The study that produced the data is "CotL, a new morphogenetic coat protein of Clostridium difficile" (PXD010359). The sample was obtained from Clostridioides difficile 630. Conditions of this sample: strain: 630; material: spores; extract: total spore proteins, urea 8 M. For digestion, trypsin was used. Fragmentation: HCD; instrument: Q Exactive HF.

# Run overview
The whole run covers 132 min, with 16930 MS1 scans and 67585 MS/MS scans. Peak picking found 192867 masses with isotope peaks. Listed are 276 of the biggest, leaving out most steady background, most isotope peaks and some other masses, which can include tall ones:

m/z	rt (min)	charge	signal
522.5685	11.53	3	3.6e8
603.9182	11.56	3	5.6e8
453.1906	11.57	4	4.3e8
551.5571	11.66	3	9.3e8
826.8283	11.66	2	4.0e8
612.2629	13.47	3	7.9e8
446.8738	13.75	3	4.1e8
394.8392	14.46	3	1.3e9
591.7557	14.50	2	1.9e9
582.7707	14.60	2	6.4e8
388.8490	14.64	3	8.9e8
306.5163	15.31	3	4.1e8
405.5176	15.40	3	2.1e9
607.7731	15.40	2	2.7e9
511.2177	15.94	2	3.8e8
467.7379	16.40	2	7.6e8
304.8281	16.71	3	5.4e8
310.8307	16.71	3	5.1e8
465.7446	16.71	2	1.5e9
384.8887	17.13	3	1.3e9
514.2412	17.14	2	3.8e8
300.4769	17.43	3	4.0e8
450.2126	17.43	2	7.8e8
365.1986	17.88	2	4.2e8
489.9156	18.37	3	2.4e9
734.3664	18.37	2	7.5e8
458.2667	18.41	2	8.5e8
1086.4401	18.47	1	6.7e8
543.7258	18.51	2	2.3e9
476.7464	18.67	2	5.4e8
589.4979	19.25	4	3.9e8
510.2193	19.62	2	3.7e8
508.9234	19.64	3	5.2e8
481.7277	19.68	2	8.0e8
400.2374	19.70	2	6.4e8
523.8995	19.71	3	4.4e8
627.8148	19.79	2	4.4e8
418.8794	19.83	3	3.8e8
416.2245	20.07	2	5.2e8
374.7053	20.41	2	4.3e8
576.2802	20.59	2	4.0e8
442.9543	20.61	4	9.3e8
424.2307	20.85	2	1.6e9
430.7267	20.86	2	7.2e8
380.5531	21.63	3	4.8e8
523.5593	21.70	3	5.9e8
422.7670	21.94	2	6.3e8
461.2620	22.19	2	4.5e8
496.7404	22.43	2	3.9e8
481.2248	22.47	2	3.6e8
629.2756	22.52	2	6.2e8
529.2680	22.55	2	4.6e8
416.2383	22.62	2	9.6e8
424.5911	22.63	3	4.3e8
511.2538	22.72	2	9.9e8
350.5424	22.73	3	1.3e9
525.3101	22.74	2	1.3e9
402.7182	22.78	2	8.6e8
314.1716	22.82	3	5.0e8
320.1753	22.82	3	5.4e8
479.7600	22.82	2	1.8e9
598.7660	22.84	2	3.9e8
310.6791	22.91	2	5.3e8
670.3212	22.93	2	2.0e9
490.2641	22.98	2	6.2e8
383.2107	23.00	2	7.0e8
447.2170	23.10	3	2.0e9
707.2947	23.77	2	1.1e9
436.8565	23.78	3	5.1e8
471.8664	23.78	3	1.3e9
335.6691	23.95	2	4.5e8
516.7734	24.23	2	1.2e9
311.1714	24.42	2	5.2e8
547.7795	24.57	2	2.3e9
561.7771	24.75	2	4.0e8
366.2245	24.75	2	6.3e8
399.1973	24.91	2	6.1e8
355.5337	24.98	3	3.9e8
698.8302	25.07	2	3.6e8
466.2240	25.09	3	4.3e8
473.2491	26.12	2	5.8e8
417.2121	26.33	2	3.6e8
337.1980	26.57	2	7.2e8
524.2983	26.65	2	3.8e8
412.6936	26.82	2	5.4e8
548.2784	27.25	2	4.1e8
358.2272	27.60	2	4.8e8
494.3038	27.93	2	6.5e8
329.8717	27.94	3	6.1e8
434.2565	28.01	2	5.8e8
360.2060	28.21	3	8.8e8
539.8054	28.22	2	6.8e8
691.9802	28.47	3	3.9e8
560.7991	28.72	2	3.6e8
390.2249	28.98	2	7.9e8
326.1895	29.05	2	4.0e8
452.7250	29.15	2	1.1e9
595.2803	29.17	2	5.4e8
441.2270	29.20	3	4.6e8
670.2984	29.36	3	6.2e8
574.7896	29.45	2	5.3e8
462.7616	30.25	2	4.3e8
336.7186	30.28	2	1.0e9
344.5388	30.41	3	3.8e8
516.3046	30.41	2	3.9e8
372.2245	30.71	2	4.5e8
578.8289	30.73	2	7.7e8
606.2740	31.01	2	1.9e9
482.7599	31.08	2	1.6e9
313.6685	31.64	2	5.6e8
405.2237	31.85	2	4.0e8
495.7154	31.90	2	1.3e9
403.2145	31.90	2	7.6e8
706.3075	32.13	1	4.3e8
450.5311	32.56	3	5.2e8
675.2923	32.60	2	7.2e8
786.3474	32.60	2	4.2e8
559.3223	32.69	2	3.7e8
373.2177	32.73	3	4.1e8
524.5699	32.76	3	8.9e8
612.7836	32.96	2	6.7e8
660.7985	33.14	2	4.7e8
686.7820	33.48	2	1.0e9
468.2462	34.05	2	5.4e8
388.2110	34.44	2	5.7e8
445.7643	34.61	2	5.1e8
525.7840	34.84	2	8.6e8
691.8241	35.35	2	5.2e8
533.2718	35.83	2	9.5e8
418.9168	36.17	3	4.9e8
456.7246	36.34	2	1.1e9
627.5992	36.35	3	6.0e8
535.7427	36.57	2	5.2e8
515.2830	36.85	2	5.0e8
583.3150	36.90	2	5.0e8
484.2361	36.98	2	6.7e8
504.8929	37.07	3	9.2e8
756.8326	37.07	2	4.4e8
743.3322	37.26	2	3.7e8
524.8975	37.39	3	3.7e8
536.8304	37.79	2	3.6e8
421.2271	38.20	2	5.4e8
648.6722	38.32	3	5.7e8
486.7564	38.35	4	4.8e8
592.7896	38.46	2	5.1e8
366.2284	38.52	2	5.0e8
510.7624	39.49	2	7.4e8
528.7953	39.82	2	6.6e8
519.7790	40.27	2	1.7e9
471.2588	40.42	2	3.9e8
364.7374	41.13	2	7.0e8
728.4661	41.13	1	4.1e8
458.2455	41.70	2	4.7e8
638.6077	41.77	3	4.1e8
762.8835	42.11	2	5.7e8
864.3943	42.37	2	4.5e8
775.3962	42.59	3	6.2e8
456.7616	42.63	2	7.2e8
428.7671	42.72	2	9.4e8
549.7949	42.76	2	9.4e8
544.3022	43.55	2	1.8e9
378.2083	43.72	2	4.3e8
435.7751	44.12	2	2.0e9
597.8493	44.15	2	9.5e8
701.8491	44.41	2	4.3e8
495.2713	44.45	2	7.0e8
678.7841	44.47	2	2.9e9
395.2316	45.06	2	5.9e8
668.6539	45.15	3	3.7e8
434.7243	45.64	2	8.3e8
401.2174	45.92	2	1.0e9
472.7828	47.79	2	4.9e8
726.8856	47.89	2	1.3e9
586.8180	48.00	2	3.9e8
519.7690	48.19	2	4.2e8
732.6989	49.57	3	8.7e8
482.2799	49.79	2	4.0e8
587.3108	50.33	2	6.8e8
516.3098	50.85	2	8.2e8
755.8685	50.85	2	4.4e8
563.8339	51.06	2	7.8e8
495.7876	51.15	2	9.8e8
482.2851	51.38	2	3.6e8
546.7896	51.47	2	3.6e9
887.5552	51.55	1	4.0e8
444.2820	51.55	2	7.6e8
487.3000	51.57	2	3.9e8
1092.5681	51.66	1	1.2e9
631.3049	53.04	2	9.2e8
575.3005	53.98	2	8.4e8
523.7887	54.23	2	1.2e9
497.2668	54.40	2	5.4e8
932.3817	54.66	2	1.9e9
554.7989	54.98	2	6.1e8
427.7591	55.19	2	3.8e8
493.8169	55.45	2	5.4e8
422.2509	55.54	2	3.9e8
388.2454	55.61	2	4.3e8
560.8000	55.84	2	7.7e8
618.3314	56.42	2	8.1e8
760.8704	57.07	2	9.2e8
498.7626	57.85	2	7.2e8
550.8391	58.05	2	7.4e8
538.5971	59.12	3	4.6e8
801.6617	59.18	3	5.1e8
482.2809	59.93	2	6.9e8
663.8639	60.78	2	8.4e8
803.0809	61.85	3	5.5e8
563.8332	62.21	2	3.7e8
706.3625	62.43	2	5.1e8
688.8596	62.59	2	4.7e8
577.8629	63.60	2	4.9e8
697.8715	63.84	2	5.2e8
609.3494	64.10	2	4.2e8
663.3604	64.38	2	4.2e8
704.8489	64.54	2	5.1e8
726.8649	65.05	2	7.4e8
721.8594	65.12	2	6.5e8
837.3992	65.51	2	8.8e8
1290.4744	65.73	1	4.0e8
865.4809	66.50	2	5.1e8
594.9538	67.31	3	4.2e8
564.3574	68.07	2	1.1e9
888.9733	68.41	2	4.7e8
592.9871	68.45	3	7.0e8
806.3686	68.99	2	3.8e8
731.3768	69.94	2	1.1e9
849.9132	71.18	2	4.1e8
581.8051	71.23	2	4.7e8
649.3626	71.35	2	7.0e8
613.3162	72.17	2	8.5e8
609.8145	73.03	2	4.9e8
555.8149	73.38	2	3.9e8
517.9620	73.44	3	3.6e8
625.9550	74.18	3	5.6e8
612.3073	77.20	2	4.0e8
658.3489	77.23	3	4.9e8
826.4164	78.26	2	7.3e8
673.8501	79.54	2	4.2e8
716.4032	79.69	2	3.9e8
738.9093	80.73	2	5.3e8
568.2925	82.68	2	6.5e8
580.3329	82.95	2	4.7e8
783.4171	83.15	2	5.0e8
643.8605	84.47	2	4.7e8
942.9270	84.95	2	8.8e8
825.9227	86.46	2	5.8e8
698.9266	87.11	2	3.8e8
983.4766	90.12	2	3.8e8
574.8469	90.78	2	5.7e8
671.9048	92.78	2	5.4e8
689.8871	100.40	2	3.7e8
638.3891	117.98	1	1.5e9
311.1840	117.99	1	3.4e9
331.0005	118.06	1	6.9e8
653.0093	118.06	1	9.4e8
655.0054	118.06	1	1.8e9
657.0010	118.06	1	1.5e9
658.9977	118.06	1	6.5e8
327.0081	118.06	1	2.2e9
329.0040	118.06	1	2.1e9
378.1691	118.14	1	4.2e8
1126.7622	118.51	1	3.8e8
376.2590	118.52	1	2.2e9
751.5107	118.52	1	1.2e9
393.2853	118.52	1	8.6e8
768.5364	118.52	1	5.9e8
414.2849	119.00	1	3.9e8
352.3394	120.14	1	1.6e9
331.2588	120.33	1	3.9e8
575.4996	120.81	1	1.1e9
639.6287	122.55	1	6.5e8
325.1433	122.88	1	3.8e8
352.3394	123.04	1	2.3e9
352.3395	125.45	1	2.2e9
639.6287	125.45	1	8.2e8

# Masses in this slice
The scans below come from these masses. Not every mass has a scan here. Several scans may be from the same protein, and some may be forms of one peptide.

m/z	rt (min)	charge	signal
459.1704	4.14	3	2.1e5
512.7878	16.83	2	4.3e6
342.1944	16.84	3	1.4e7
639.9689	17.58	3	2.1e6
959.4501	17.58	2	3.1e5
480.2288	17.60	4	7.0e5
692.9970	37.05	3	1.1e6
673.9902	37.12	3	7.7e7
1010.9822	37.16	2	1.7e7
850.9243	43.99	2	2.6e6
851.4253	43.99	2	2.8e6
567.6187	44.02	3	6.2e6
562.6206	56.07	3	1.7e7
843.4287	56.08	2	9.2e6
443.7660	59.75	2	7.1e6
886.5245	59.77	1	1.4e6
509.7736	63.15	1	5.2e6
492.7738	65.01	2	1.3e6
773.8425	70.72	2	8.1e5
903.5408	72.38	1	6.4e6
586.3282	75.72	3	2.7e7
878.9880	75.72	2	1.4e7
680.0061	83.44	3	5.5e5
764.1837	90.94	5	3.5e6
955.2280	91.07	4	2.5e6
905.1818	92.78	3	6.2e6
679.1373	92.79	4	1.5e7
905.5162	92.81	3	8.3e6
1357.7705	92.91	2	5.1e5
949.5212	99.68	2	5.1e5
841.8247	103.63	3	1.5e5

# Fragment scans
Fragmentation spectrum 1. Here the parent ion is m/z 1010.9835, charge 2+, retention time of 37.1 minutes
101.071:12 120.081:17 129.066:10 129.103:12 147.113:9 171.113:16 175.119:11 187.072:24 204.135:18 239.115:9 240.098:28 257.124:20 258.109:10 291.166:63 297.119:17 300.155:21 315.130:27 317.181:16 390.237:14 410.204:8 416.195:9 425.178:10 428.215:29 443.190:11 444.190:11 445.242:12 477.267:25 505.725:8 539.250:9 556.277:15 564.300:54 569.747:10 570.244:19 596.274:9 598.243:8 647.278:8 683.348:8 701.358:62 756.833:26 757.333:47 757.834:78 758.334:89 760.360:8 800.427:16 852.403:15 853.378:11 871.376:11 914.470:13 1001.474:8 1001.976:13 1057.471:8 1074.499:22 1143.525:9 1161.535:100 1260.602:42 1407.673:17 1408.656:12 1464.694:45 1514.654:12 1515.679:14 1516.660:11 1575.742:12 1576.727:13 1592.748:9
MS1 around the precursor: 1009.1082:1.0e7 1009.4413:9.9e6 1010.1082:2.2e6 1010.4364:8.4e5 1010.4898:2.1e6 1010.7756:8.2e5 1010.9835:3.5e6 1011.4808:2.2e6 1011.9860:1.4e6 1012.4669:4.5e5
Annotation:
y11	1161.535
y3	291.166
y7	701.358
y6	564.300
y14	1464.694
y12	1260.602
b4	428.215
int. EQ-H2O	240.098
int. GEQ	315.130
y5	477.267
int. GE	187.072
y10	1074.499
b3	300.155
int. QQ	257.124
y2	204.135
y13	1407.673
imm(F)	120.081
int. GEQ-H2O	297.119
b2	171.113
y8	800.427
b5	556.277
y16-NH3 2+	852.403
y4	390.237
y9	914.470
precursor-NH3 2+	1001.976
y1-H2O	129.103
imm(Q)	101.071
int. GEQQ	443.190
int. EQ	258.109
y1	147.113
b5-NH3	539.250
y15	1592.748
y11-H2O	1143.525
b6-NH3	596.274
y7-H2O	683.348
b7	760.360
precursor-H2O 2+	1001.474
y10-NH3	1057.471
b4-H2O	410.204
Sequence: IGEQQGFVSC(+57.02)NVHSSVSGK picked at isotope +1 (99%)

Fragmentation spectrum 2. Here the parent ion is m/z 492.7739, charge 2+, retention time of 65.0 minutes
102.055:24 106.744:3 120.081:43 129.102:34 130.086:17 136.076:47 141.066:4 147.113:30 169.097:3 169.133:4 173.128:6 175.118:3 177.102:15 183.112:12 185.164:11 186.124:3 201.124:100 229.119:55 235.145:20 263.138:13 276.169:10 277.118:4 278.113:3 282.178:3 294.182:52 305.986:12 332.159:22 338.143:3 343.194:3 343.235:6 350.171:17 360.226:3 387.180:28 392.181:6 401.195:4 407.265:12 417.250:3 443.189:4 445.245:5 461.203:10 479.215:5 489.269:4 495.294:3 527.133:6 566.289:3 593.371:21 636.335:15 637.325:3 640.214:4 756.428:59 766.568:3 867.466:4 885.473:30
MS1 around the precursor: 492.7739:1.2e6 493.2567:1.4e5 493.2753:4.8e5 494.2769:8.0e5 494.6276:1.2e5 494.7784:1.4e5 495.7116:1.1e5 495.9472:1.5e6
Annotation:
a2	201.124
y6	756.428
b2	229.119
y2	294.182
imm(Y)	136.076
imm(F)	120.081
y1-H2O	129.102
y1	147.113
y7	885.473
imm(E)	102.055
int. YVS-H2O	332.159
y5	593.371
int. YV-CO	235.145
y1-NH3	130.086
int. YVS	350.171
int. YV	263.138
y3	407.265
y2-H2O	276.169
b3	392.181
int. EYVS	479.215
y7-H2O	867.466
Sequence: VEYVSIFK (95%)

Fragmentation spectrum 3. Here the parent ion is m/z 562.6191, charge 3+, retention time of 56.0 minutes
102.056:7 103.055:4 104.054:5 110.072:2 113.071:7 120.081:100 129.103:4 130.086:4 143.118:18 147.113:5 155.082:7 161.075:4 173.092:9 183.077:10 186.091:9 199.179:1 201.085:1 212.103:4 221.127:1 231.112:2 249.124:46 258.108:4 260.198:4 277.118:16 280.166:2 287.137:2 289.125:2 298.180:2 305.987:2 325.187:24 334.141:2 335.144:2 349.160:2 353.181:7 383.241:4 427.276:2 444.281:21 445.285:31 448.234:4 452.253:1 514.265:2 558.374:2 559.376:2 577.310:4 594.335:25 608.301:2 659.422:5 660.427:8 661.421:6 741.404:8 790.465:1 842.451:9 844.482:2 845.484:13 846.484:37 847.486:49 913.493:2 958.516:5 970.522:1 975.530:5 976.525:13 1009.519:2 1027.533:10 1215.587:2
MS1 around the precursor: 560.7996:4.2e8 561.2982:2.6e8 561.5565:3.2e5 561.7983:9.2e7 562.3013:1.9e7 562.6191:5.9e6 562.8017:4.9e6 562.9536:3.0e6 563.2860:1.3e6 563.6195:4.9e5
Annotation:
imm(F)	120.081
y5	594.335
y10	1027.533
b2-H2O	183.077
a2	173.092
y7	842.451
y6	741.404
a1	102.056
b4-H2O	353.181
y1	147.113
imm(M)	104.054
int. PNHV	448.234
y1-H2O	129.103
y5-NH3	577.310
b3	258.108
y1-NH3	130.086
y3	383.241
y8	913.493
int. PNH	349.160
y12	1215.587
y10 2+	514.265
y12 2+	608.301
int. GGAT	287.137
imm(H)	110.072
y10-H2O	1009.519
b2	201.085
b5-H2O	452.253
Sequence: EAGIVGMGGATFPNHVK picked at isotope +1 (99%)

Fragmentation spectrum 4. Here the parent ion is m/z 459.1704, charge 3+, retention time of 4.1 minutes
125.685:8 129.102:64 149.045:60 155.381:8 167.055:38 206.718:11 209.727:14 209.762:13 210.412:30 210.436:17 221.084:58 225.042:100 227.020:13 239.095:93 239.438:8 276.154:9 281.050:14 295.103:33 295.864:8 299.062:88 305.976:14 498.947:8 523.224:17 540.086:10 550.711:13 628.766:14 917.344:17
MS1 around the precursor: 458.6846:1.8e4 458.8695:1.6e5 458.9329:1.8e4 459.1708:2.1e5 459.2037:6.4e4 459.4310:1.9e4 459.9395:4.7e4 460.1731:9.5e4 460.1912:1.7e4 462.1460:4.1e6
Annotation: no ion series assigned
Sequence: no peptide assigned

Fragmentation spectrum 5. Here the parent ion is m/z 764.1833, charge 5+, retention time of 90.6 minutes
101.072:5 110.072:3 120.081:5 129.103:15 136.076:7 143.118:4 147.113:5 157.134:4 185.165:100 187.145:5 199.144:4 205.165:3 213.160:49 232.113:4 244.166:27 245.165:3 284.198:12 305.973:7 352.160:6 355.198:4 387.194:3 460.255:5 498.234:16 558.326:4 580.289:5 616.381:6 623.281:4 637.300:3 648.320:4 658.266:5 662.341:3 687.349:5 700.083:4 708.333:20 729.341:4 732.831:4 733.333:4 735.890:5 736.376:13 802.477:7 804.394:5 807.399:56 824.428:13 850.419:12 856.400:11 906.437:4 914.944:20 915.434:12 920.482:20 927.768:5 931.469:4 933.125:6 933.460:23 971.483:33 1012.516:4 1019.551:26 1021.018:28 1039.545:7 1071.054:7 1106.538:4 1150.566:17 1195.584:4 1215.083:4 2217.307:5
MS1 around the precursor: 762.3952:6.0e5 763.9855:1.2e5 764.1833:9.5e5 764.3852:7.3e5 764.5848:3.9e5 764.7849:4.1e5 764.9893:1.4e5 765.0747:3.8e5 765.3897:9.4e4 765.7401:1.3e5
Annotation:
a2	185.165
y7-NH3	807.399
b2	213.160
y16 2+	971.483
y17 2+	1021.018
y2	244.166
b9	1019.551
y25 3+ iso1	933.460
y15 2+	914.944
b8	920.482
y19 2+	1150.566
int. PGGSAQ	498.234
y1-H2O	129.103
y7	824.428
b3	284.198
y14 2+	850.419
y25 3+	933.125
y1	147.113
y8-H2O 2+	460.255
imm(F)	120.081
y12 2+	735.890
imm(Q)	101.072
y15-NH3 2+	906.437
y5	558.326
y17-NH3 2+	1012.516
y10	1195.584
int. VV	199.144
y3-NH3	355.198
imm(H)	110.072
y11 2+	662.341
Sequence: VIAIEQHEVPGGSAQC(+57.02)VVIENDFKEELHESVQPK picked at isotope +1 (75%); VIAIEQHEVPGGSAQ(+0.98)C(+57.02)VVIENDFKEELHESVQPK (15%)
The extra dalton could be deamidation or an isotope peak.

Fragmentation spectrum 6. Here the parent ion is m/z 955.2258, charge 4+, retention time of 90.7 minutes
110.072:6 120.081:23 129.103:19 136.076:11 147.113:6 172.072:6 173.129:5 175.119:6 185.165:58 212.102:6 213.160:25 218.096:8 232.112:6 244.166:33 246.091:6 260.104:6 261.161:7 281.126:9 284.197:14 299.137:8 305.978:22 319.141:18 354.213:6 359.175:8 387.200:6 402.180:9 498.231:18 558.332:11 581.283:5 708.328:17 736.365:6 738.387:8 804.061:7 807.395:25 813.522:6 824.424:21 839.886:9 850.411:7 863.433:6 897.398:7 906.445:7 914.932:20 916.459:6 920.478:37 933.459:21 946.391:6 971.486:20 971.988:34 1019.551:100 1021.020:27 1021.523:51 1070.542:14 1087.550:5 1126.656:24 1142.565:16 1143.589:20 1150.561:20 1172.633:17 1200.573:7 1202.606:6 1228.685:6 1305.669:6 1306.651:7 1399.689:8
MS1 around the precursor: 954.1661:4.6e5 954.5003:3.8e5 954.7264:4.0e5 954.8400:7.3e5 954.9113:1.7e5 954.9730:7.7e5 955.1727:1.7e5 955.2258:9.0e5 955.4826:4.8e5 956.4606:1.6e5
Annotation:
b9	1019.551
a2	185.165
y17 2+ iso1	1021.523
b8	920.478
y16 2+ iso1	971.988
y2	244.166
y17 2+	1021.020
b2	213.160
y7-NH3	807.395
imm(F)	120.081
y7	824.424
y16 2+	971.486
y19 2+	1150.561
y15 2+	914.932
y1-H2O	129.103
int. PGGSAQ	498.231
b3	284.197
y18 2+	1070.542
y5	558.332
int. PGGS	299.137
int. C(+57.02)VV	359.175
y11-NH3	1306.651
y14 2+	850.411
y1	147.113
int. C(+57.02)V-CO	232.112
y3-H2O	354.213
int. PGG	212.102
int. C(+57.02)V	260.104
imm(H)	110.072
y11-H2O	1305.669
Sequence: VIAIEQHEVPGGSAQC(+57.02)VVIENDFKEELHESVQPK picked at isotope +2 (50%); VIAIEQHEVPGGSAQ(+0.98)C(+57.02)VVIENDFKEELHESVQPK picked at isotope +1 (40%)
The extra dalton could be deamidation or an isotope peak.

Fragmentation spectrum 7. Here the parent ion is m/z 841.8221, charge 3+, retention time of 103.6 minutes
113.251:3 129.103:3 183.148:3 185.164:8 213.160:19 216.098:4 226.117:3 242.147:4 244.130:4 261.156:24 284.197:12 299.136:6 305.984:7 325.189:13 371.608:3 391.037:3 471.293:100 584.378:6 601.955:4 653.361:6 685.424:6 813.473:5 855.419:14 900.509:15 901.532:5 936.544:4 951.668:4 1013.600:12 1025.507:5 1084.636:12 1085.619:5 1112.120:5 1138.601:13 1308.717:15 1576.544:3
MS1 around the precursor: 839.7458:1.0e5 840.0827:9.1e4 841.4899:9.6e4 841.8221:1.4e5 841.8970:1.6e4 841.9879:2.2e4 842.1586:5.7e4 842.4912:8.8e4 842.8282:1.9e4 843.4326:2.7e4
Annotation: no ion series assigned
Sequence: no reliable match

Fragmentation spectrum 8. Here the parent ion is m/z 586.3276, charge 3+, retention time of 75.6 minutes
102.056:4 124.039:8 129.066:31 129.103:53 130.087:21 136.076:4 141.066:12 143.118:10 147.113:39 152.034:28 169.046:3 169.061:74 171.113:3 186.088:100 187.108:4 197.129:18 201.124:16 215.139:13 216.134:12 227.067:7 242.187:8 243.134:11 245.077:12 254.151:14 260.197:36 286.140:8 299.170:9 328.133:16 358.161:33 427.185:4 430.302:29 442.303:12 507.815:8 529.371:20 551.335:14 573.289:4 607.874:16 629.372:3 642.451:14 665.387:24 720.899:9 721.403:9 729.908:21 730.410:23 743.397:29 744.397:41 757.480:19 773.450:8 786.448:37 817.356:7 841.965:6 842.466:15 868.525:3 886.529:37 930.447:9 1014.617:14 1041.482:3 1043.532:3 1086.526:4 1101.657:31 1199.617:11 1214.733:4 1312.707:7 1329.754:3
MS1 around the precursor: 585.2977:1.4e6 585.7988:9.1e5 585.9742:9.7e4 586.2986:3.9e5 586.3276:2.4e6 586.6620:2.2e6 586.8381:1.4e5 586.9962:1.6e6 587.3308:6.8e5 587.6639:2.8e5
Annotation:
b2	186.088
b2-NH3	169.061
y1-H2O	129.103
y1	147.113
y8	886.529
y14 2+	786.448
y2	260.197
int. LED	358.161
y10	1101.657
y4	430.302
y12 2+	665.387
y13 2+ iso1	730.410
y1-NH3	130.087
y13 2+	729.908
y5	529.371
y7	757.480
y11 2+	607.874
int. LS	201.124
y9	1014.617
y10 2+	551.335
y6	642.451
int. LE-CO	215.139
int. SK	216.134
int. ED	245.077
int. LE	243.134
int. GI-CO	143.118
y13-NH3 2+	721.403
b3	299.170
y13-H2O 2+	720.899
y9 2+	507.815
y2-H2O	242.187
int. ED-H2O	227.067
y15-NH3 2+	841.965
y11	1214.733
imm(E)	102.056
int. GI	171.113
y12	1329.754
y8-H2O	868.525
Sequence: GQLEDLSKEDIVGIIK (99%)

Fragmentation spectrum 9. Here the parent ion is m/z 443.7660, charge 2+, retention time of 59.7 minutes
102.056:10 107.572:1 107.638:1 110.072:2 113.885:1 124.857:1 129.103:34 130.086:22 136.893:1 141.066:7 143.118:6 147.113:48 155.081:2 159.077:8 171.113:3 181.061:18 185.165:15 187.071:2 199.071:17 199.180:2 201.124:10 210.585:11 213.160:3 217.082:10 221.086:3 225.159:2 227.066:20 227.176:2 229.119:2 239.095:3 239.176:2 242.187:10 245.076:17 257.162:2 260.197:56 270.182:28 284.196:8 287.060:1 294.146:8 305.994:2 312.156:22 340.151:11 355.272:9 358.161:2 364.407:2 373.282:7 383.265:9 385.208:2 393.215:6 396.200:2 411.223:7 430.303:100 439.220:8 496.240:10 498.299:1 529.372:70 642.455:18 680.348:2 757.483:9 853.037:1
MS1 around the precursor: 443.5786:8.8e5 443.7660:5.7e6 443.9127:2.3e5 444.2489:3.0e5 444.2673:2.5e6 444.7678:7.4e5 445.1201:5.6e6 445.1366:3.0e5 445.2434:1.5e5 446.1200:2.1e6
Relative to scan 8, this peptide measures about 870.44 Da lighter. Recurring here: that scan's y1, y2, y4, y5, y6 and y7.
Annotation:
y4	430.303
y5	529.372
y2	260.197
y1	147.113
y1-H2O	129.103
int. IVG	270.182
y1-NH3	130.086
b2-H2O	227.066
y6	642.455
b2	245.076
int. IV-CO	185.165
b3-H2O	340.151
a1	102.056
int. DI-CO	201.124
a2	217.082
y2-H2O	242.187
b5-H2O	496.240
y7	757.483
y3-H2O	355.272
int. IVGI	383.265
b4-H2O	439.220
int. GII	284.196
y3	373.282
int. GI-CO	143.118
int. GI	171.113
int. IV	213.160
int. DIVG	385.208
int. DI	229.119
b3	358.161
int. II-CO	199.180
int. II	227.176
Sequence: EDIVGIIK (99%)

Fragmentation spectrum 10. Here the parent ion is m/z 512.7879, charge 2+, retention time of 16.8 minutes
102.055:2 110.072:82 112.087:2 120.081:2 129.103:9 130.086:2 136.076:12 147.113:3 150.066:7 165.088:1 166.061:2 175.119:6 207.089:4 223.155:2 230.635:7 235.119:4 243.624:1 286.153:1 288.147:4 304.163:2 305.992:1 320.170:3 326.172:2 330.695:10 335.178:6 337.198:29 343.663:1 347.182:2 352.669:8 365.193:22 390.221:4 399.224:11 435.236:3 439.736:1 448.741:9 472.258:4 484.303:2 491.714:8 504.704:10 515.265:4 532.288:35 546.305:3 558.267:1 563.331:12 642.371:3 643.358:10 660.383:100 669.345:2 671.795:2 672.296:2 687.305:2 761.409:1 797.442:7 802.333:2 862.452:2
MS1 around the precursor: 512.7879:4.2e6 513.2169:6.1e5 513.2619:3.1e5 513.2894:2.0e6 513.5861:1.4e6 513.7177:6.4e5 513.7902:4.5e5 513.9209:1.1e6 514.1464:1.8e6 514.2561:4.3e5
Annotation:
y5	660.383
imm(H)	110.072
a4	337.198
b4	365.193
imm(Y)	136.076
y4	563.331
y6 2+	399.224
y5 2+	330.695
y5-NH3	643.358
y1-H2O	129.103
y6	797.442
int. HP	235.119
int. YR	320.170
y1	147.113
y4-NH3	546.305
b4-H2O	347.182
imm(R-NH3)	112.087
y1-NH3	130.086
b8 2+	439.736
Sequence: GGIHPPYRK (98%)

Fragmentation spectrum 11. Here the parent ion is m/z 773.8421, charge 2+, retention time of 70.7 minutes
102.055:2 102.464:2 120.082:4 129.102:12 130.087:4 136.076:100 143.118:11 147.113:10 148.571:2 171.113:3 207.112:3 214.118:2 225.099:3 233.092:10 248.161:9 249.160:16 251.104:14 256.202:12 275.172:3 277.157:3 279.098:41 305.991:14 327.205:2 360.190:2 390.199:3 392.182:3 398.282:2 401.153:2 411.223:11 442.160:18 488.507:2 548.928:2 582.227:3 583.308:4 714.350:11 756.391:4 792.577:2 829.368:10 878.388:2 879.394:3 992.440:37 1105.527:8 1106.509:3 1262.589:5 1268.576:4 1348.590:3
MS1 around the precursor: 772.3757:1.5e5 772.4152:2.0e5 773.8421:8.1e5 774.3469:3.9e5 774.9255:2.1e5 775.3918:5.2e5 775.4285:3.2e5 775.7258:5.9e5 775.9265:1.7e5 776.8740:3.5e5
Annotation:
imm(Y)	136.076
b2	279.098
y8	992.440
b3	442.160
int. YI-CO	249.160
a2	251.104
y1-H2O	129.102
y6	714.350
y3	411.223
y1	147.113
y7	829.368
y2	248.161
y9	1105.527
y5	583.308
y1-NH3	130.087
y10	1268.576
int. DYI	392.182
int. YI	277.157
Sequence: YDYIYDMTAYTK (99%)

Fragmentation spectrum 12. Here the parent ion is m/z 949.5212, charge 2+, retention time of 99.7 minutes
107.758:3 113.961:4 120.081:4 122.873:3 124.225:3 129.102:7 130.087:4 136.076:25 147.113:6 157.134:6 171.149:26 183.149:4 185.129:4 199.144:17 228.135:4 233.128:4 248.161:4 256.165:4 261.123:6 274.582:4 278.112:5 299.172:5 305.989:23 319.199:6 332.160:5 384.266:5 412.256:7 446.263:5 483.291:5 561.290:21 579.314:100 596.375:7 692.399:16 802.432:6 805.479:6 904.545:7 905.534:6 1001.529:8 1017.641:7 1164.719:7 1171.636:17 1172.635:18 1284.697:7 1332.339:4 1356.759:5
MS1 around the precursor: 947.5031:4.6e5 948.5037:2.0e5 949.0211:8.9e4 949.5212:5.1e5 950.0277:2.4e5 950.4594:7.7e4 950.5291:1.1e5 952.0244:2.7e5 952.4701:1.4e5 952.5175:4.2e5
Annotation:
y5	579.314
a2	171.149
imm(Y)	136.076
b2	199.144
y6	692.399
y9	1017.641
y8	904.545
y10	1164.719
y1-H2O	129.102
y1	147.113
int. PY	261.123
y3	319.199
y7	805.479
int. PYA	332.160
int. PY-CO	233.128
y2	248.161
imm(F)	120.081
y1-NH3	130.087
Sequence: VVYN(+0.98)GEAFLVLIPYATK (85%)

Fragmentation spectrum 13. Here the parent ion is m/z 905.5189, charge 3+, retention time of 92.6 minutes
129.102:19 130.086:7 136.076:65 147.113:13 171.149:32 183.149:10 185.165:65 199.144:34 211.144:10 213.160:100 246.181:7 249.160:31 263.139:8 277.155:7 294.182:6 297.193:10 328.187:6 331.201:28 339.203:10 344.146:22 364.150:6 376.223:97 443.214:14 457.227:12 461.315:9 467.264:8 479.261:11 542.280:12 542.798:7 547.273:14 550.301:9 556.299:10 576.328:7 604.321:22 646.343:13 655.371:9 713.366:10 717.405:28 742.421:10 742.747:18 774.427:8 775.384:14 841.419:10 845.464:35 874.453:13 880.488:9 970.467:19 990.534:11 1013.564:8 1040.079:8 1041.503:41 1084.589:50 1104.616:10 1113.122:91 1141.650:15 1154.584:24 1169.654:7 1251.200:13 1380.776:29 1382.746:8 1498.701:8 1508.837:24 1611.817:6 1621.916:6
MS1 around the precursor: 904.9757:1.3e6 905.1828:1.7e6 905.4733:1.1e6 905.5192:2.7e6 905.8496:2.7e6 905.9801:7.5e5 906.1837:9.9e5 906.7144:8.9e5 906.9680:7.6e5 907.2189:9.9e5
Annotation:
b2	213.160
b3	376.223
y21 2+	1113.122
imm(Y)	136.076
a2	185.165
y10	1084.589
int. YI-CO	249.160
y13	1380.776
y14-H2O 2+	717.405
y15	1508.837
int. DEV	344.146
int. PLQQH	604.321
y1-H2O	129.102
y7	775.384
y5	547.273
y6	646.343
y8	874.453
y23 2+	1251.200
y1	147.113
int. IP-CO	183.149
int. PLQ	339.203
int. IP	211.144
b14-H2O 2+	742.421
y21-NH3 2+	1104.616
int. PAK	297.193
int. VY	263.139
int. PLQQ	467.264
y2	246.181
y10 2+	542.798
y22 2+	1169.654
int. YI	277.155
y1-NH3	130.086
y16	1621.916
int. VEV	328.187
Sequence: IVYIPLQQHIGAPAKPIVEVGDEVK picked at isotope +1 (99%)

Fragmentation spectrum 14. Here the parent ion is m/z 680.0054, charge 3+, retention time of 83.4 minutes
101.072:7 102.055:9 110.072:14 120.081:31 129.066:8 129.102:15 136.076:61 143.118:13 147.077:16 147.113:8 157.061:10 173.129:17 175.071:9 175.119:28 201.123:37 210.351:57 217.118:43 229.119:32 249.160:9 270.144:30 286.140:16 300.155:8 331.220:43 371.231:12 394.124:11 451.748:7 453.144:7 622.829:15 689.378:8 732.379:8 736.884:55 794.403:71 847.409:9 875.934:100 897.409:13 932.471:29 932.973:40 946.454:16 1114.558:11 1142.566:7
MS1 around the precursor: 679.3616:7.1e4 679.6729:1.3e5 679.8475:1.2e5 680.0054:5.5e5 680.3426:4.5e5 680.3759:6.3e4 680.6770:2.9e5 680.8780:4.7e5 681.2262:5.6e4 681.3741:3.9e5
Annotation:
y14 2+	875.934
y13 2+	794.403
imm(Y)	136.076
y12 2+	736.884
y2	331.220
int. SL	201.123
int. DL	229.119
b3-H2O	270.144
y1	175.119
int. SL-CO	173.129
a2	147.077
y10 2+	622.829
int. YDD	394.124
y9-NH3	1114.558
b2-H2O	157.061
b2	175.071
imm(E)	102.055
Sequence: SSLYDDLIENEISLDRR (90%)

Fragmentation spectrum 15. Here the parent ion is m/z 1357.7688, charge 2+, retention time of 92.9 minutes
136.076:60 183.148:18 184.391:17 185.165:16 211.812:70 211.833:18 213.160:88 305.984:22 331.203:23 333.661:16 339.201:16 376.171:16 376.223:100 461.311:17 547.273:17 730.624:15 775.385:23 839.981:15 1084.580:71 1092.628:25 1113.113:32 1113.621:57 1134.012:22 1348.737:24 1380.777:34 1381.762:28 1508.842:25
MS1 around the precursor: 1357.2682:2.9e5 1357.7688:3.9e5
Annotation:
b3	376.223
b2	213.160
y10	1084.580
imm(Y)	136.076
y21 2+ iso1	1113.621
y13	1380.777
y21 2+	1113.113
y15	1508.842
b9	1092.628
y7	775.385
y5	547.273
a2	185.165
int. PLQ	339.201
Sequence: IVYIPLQQHIGAPAKPIVEVGDEVK picked at isotope +1 (90%)

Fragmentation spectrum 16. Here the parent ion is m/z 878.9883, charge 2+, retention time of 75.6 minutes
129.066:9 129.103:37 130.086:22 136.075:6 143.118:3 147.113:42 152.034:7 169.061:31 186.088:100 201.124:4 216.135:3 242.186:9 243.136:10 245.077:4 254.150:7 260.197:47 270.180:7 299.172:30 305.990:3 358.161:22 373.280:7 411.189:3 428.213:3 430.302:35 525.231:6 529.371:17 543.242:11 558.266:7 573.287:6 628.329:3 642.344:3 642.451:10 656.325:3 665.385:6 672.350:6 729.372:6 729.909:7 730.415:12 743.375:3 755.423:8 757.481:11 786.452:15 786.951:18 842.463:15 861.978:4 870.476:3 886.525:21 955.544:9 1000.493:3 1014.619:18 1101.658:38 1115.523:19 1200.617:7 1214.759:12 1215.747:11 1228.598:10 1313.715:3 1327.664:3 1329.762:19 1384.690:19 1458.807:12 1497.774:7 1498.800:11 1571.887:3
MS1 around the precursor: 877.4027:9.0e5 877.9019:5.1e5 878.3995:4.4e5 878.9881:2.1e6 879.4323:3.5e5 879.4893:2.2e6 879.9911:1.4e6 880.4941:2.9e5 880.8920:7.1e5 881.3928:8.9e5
The same neutral mass as scan 8, at another charge and at about the same time. Shared peaks include that scan's y7, y8, y9, y10, y12, y12 2+, y13 2+ and y14 2+.
Annotation:
b2	186.088
y2	260.197
y1	147.113
y10	1101.658
y1-H2O	129.103
y4	430.302
b2-NH3	169.061
b3	299.172
int. LED	358.161
y1-NH3	130.086
y8	886.525
b13	1384.690
b10	1115.523
y12	1329.762
y9	1014.619
y14 2+ iso1	786.951
y5	529.371
y14 2+	786.452
y13	1458.807
y13 2+ iso1	730.415
b5	543.242
y7	757.481
y6	642.451
int. LE	243.136
b11	1228.598
y2-H2O	242.186
y3	373.280
y13 2+	729.909
a11	1200.617
int. IVG	270.180
b10 2+	558.266
b14	1497.774
y12 2+	665.385
b5-H2O	525.231
int. LS	201.124
int. ED	245.077
b9	1000.493
y14	1571.887
b12	1327.664
b4	428.213
b6	656.325
precursor-NH3 2+	870.476
int. SK	216.135
a6	628.329
b4-NH3	411.189
Sequence: GQLEDLSKEDIVGIIK (99%)

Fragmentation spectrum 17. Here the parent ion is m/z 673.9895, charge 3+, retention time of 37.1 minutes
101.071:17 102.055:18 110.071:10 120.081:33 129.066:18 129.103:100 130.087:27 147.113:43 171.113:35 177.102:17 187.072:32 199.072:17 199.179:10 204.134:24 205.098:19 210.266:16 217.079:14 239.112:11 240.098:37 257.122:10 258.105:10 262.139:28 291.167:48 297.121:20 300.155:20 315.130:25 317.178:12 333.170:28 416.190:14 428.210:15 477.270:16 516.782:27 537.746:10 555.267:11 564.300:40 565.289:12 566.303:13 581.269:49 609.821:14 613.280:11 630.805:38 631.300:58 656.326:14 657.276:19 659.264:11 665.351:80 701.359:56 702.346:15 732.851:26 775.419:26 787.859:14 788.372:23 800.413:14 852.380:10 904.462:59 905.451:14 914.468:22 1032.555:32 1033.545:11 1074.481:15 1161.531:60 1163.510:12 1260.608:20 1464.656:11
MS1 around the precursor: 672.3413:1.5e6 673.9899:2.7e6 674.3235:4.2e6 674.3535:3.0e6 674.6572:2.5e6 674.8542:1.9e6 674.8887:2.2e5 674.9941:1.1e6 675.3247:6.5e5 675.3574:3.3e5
Annotation:
y1-H2O	129.103
y11	1161.531
y7	701.359
y11 2+	581.269
y3	291.167
y1	147.113
y6	564.300
y12 2+	630.805
b2	171.113
imm(F)	120.081
int. GE	187.072
y1-NH3	130.087
y14 2+	732.851
int. GEQ	315.130
y2	204.134
y15-NH3 2+	788.372
y9	914.468
b3	300.155
y12	1260.608
int. GEQ-H2O	297.121
int. GF	205.098
imm(E)	102.055
int. GF-CO	177.102
imm(Q)	101.071
y5	477.270
b4	428.210
imm(H)	110.071
y10 2+	537.746
Sequence: IGEQQGFVSC(+57.02)NVHSSVSGK (99%)

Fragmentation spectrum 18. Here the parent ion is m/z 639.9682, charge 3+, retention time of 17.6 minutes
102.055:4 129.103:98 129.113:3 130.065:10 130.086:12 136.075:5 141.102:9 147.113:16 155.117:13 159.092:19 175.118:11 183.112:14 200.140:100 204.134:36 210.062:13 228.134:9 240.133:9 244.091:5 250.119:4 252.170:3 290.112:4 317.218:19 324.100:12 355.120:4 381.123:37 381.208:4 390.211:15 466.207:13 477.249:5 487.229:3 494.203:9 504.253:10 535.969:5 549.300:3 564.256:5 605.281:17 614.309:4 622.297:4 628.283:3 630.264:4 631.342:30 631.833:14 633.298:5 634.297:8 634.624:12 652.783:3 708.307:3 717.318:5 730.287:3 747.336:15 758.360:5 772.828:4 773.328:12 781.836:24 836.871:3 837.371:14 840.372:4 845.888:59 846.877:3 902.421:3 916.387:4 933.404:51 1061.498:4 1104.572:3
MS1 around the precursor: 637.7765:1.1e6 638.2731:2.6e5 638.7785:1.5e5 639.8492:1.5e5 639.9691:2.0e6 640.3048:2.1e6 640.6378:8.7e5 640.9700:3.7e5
Annotation:
a2	200.140
y1-H2O	129.103
y14 2+	845.888
y8	933.404
y2	204.134
y13 2+	781.836
imm(W)	159.092
y1	147.113
y6	747.336
y3	390.211
y14-NH3 2+	837.371
y1-NH3	130.086
y13-NH3 2+	773.328
y4	504.253
b2	228.134
precursor-NH3 3+	634.297
int. EN	244.091
y12 2+	717.318
y14 3+	564.256
y5	633.298
y13-H2O 2+	772.828
imm(E)	102.055
b5	614.309
y9	1061.498
y8-NH3	916.387
b7-NH3	840.372
y4-NH3	487.229
y14-H2O 2+	836.871
y12-H2O 2+	708.307
y15 2+	902.421
Sequence: NIKEENEKGENENWGK (99%)

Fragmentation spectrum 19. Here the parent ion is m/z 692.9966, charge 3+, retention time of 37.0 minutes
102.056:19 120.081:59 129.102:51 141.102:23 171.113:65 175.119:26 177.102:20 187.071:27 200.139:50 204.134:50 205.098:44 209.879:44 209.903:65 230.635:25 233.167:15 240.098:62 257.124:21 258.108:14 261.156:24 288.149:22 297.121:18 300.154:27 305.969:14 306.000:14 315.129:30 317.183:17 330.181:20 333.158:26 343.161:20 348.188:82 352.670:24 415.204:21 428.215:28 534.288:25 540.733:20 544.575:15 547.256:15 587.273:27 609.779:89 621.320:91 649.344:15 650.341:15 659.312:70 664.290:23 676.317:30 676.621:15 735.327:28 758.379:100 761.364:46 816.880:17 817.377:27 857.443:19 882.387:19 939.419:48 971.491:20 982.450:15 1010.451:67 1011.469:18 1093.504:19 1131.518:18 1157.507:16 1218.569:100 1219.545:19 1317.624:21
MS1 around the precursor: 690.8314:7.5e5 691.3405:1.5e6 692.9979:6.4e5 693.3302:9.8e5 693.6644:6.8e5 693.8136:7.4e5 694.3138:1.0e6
Annotation: no ion series assigned
Sequence: no confident match

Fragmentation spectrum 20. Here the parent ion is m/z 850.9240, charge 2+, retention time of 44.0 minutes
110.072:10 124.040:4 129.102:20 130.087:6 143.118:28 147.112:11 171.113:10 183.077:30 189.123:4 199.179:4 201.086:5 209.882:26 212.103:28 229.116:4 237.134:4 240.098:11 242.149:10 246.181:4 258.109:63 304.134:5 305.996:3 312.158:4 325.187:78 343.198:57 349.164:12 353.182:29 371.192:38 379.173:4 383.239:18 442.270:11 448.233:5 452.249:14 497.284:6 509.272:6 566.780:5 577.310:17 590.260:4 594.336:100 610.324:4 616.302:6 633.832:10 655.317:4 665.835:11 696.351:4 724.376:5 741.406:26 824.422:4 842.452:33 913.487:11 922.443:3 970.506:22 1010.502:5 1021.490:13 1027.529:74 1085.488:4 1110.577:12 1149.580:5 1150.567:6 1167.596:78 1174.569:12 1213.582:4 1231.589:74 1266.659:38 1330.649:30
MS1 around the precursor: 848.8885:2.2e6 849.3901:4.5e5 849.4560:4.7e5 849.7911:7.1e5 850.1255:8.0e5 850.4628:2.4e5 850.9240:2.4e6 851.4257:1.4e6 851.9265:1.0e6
Annotation:
y5	594.336
y12-CH4SO	1167.596
y12	1231.589
y10	1027.529
b3	258.109
a4	343.198
y13-CH4SO	1266.659
b4	371.192
y7	842.452
y13	1330.649
b2-H2O	183.077
b4-H2O	353.182
int. GI-CO	143.118
int. PN	212.103
y6	741.406
y9	970.506
y1-H2O	129.102
y3	383.239
y5-NH3	577.310
b5-H2O	452.249
y11	1174.569
int. PNH	349.164
y13 2+	665.835
b3-H2O	240.098
y1	147.112
y8	913.487
imm(H)	110.072
y13-CH4SO 2+	633.832
int. GI	171.113
int. AGI	242.149
b6-H2O	509.272
y4	497.284
y1-NH3	130.087
y12 2+	616.302
y10-NH3	1010.502
y6-NH3	724.376
b2	201.086
int. PNHV	448.233
int. VGM(+15.99)	304.134
y2	246.181
int. HV	237.134
b7-CH4SO	610.324
y12-H2O	1213.582
Sequence: EAGIVGM(+15.99)GGATFPNHVK (99%)

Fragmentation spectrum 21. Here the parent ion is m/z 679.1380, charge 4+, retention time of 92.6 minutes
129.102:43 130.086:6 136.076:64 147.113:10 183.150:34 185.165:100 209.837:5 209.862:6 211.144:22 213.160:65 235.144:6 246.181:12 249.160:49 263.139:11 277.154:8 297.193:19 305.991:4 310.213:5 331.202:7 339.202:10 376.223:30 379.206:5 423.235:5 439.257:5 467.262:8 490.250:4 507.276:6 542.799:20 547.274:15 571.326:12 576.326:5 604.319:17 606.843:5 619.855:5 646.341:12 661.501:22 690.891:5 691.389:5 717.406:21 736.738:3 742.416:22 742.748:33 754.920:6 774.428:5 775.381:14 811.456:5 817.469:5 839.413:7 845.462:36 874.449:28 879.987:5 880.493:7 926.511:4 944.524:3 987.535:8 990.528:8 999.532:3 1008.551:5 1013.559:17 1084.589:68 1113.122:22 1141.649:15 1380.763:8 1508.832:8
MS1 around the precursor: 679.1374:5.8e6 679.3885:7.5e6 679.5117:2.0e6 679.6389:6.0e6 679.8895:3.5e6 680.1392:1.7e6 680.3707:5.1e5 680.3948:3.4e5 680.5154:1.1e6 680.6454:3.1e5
Annotation:
a2	185.165
y10	1084.589
b2	213.160
imm(Y)	136.076
int. YI-CO	249.160
y1-H2O	129.102
int. IP-CO	183.150
y21 3+ iso1	742.748
b3	376.223
y8	874.449
y21 3+	742.416
y21 2+	1113.122
int. IP	211.144
y14-H2O 2+	717.406
y10 2+	542.799
int. PAK	297.193
int. PLQQH	604.319
y5	547.274
y7	775.381
y2	246.181
y6	646.341
int. VY	263.139
y1	147.113
int. PLQ	339.202
y13	1380.763
int. YI	277.154
y9	987.535
int. PLQQ	467.262
y15	1508.832
y17 2+ iso1	880.493
y1-NH3	130.086
int. VY-CO	235.144
y15 2+	754.920
y13 2+ iso1	691.389
y13 2+	690.891
y16 2+	811.456
int. PIV	310.213
int. PIVE	439.257
y11 2+	606.843
y17 2+	879.987
int. QHI	379.206
y4	490.250
y19-NH3 2+	999.532
Sequence: IVYIPLQQHIGAPAKPIVEVGDEVK (99%)

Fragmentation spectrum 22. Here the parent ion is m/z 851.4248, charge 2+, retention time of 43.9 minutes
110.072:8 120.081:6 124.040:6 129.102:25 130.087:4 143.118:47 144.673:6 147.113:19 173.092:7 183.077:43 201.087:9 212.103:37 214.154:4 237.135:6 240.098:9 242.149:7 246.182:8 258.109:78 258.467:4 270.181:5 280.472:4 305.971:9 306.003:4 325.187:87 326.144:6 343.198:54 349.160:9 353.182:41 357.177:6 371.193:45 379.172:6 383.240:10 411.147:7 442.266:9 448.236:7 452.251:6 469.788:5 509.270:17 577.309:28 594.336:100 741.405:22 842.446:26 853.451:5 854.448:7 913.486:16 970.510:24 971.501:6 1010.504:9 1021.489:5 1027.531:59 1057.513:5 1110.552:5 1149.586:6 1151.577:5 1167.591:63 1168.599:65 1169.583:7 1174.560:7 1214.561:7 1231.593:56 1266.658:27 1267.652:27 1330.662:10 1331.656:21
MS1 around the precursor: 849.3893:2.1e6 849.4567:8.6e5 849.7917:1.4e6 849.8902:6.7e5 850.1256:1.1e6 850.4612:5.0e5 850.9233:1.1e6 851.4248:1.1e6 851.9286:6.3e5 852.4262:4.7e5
Annotation:
y5	594.336
b3	258.109
y12-CH4SO iso1	1168.599
y12-CH4SO	1167.591
y10	1027.531
y12	1231.593
a4	343.198
b4	371.193
b2-H2O	183.077
b4-H2O	353.182
int. PN	212.103
y5-NH3	577.309
y13-CH4SO	1266.658
y13-CH4SO iso1	1267.652
y7	842.446
y1-H2O	129.102
y9	970.510
y6	741.405
y13 iso1	1331.656
y1	147.113
b6-H2O	509.270
y8	913.486
y3	383.240
y13	1330.662
y10-NH3	1010.504
int. PNH	349.160
b3-H2O	240.098
b2	201.087
y2	246.182
imm(H)	110.072
a2	173.092
y11	1174.560
int. AGI	242.149
y12-NH3	1214.561
imm(F)	120.081
b5-H2O	452.251
int. HV	237.135
int. GIV	270.181
y1-NH3	130.087
Sequence: EAGIVGM(+15.99)GGATFPNHVK picked at isotope +1 (99%)

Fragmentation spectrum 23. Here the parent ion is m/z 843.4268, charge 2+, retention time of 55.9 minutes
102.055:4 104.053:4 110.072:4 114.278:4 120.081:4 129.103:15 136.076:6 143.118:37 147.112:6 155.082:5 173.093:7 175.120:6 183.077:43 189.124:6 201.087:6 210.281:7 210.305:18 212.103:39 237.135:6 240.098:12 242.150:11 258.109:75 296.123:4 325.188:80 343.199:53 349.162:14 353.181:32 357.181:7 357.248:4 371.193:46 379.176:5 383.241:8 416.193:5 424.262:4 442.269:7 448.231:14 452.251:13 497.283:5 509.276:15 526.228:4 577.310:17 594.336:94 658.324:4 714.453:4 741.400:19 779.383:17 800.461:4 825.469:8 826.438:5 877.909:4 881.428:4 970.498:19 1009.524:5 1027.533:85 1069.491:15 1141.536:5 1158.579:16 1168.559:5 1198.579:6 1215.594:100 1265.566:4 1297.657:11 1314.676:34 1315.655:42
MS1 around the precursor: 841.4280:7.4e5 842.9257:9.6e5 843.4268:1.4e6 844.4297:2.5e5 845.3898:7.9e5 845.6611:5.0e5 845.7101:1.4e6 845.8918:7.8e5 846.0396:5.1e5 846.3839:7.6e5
Annotation:
y12	1215.594
y5	594.336
y10	1027.533
b3	258.109
a4	343.199
b4	371.193
b2-H2O	183.077
int. PN	212.103
b4-H2O	353.181
y6	741.400
y5-NH3	577.310
y11	1158.579
y1-H2O	129.103
b6-H2O	509.276
int. PNH	349.162
int. PNHV	448.231
b5-H2O	452.251
b3-H2O	240.098
int. AGI	242.150
y3	383.241
a2	173.093
int. HV	237.135
b2	201.087
y12-NH3	1198.579
y1	147.112
y4	497.283
y10-H2O	1009.524
imm(F)	120.081
imm(H)	110.072
imm(M)	104.053
b7	658.324
a1	102.055
Sequence: EAGIVGMGGATFPNHVK picked at isotope +1 (99%)

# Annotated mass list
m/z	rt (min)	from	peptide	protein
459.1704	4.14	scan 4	not assigned	-
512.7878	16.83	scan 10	GGIHPPYRK	rnfC
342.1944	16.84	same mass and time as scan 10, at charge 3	GGIHPPYRK	rnfC
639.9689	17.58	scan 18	NIKEENEKGENENWGK	Nad dependent epimerase/dehydratase family protein (Q181K7)
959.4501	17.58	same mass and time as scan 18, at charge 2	NIKEENEKGENENWGK	Nad dependent epimerase/dehydratase family protein (Q181K7)
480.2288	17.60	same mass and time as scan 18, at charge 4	NIKEENEKGENENWGK	Nad dependent epimerase/dehydratase family protein (Q181K7)
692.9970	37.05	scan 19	not assigned	-
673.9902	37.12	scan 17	IGEQQGFVSC(+57.02)NVHSSVSGK	rnfC
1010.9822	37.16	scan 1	IGEQQGFVSC(+57.02)NVHSSVSGK picked at isotope +1	rnfC
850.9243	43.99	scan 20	EAGIVGM(+15.99)GGATFPNHVK	rnfC
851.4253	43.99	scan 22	EAGIVGM(+15.99)GGATFPNHVK picked at isotope +1	rnfC
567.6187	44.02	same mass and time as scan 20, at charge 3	EAGIVGM(+15.99)GGATFPNHVK	rnfC
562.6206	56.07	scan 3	EAGIVGMGGATFPNHVK picked at isotope +1	rnfC
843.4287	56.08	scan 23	EAGIVGMGGATFPNHVK picked at isotope +1	rnfC
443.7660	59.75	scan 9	EDIVGIIK	rnfC
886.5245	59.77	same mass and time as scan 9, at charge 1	EDIVGIIK	rnfC
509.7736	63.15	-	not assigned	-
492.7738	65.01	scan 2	VEYVSIFK	Galactose-1-phosphate uridylyltransferase (Q18BK5)
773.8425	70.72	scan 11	YDYIYDMTAYTK	Nad dependent epimerase/dehydratase family protein (Q181K7)
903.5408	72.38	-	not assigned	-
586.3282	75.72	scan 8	GQLEDLSKEDIVGIIK	rnfC
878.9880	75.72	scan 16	GQLEDLSKEDIVGIIK	rnfC
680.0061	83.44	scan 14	SSLYDDLIENEISLDRR	Galactose-1-phosphate uridylyltransferase (Q18BK5)
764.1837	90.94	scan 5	VIAIEQHEVPGGSAQC(+57.02)VVIENDFKEELHESVQPK picked at isotope +1 (uncertain)	rnfC
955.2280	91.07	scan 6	VIAIEQHEVPGGSAQC(+57.02)VVIENDFKEELHESVQPK picked at isotope +2 (uncertain)	rnfC
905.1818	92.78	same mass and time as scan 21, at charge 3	IVYIPLQQHIGAPAKPIVEVGDEVK	rnfC
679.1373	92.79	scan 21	IVYIPLQQHIGAPAKPIVEVGDEVK	rnfC
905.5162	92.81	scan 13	IVYIPLQQHIGAPAKPIVEVGDEVK picked at isotope +1	rnfC
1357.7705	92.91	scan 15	IVYIPLQQHIGAPAKPIVEVGDEVK picked at isotope +1	rnfC
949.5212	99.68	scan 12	VVYN(+0.98)GEAFLVLIPYATK	Galactose-1-phosphate uridylyltransferase (Q18BK5)
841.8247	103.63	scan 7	not assigned	-

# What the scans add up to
- Scans 1, 3, 5, 6, 8, 9, 10, 13, 15, 16, 17, 20, 21, 22 and 23: 7 peptides of Ion-translocating oxidoreductase complex subunit C (rnfC, Q18AZ5). These scans cover residues 8-16, 32-56 and 61-146 of its 445 residues.
- Scans 2, 12 and 14: 3 peptides of Galactose-1-phosphate uridylyltransferase (CD630_13400, Q18BK5). These scans cover residues 131-138 and 181-214 of its 316 residues.
- Scans 11 and 18: 2 peptides of Nad dependent epimerase/dehydratase family protein (CD630_36040, Q181K7). These scans cover residues 66-77 and 110-125 of its 312 residues.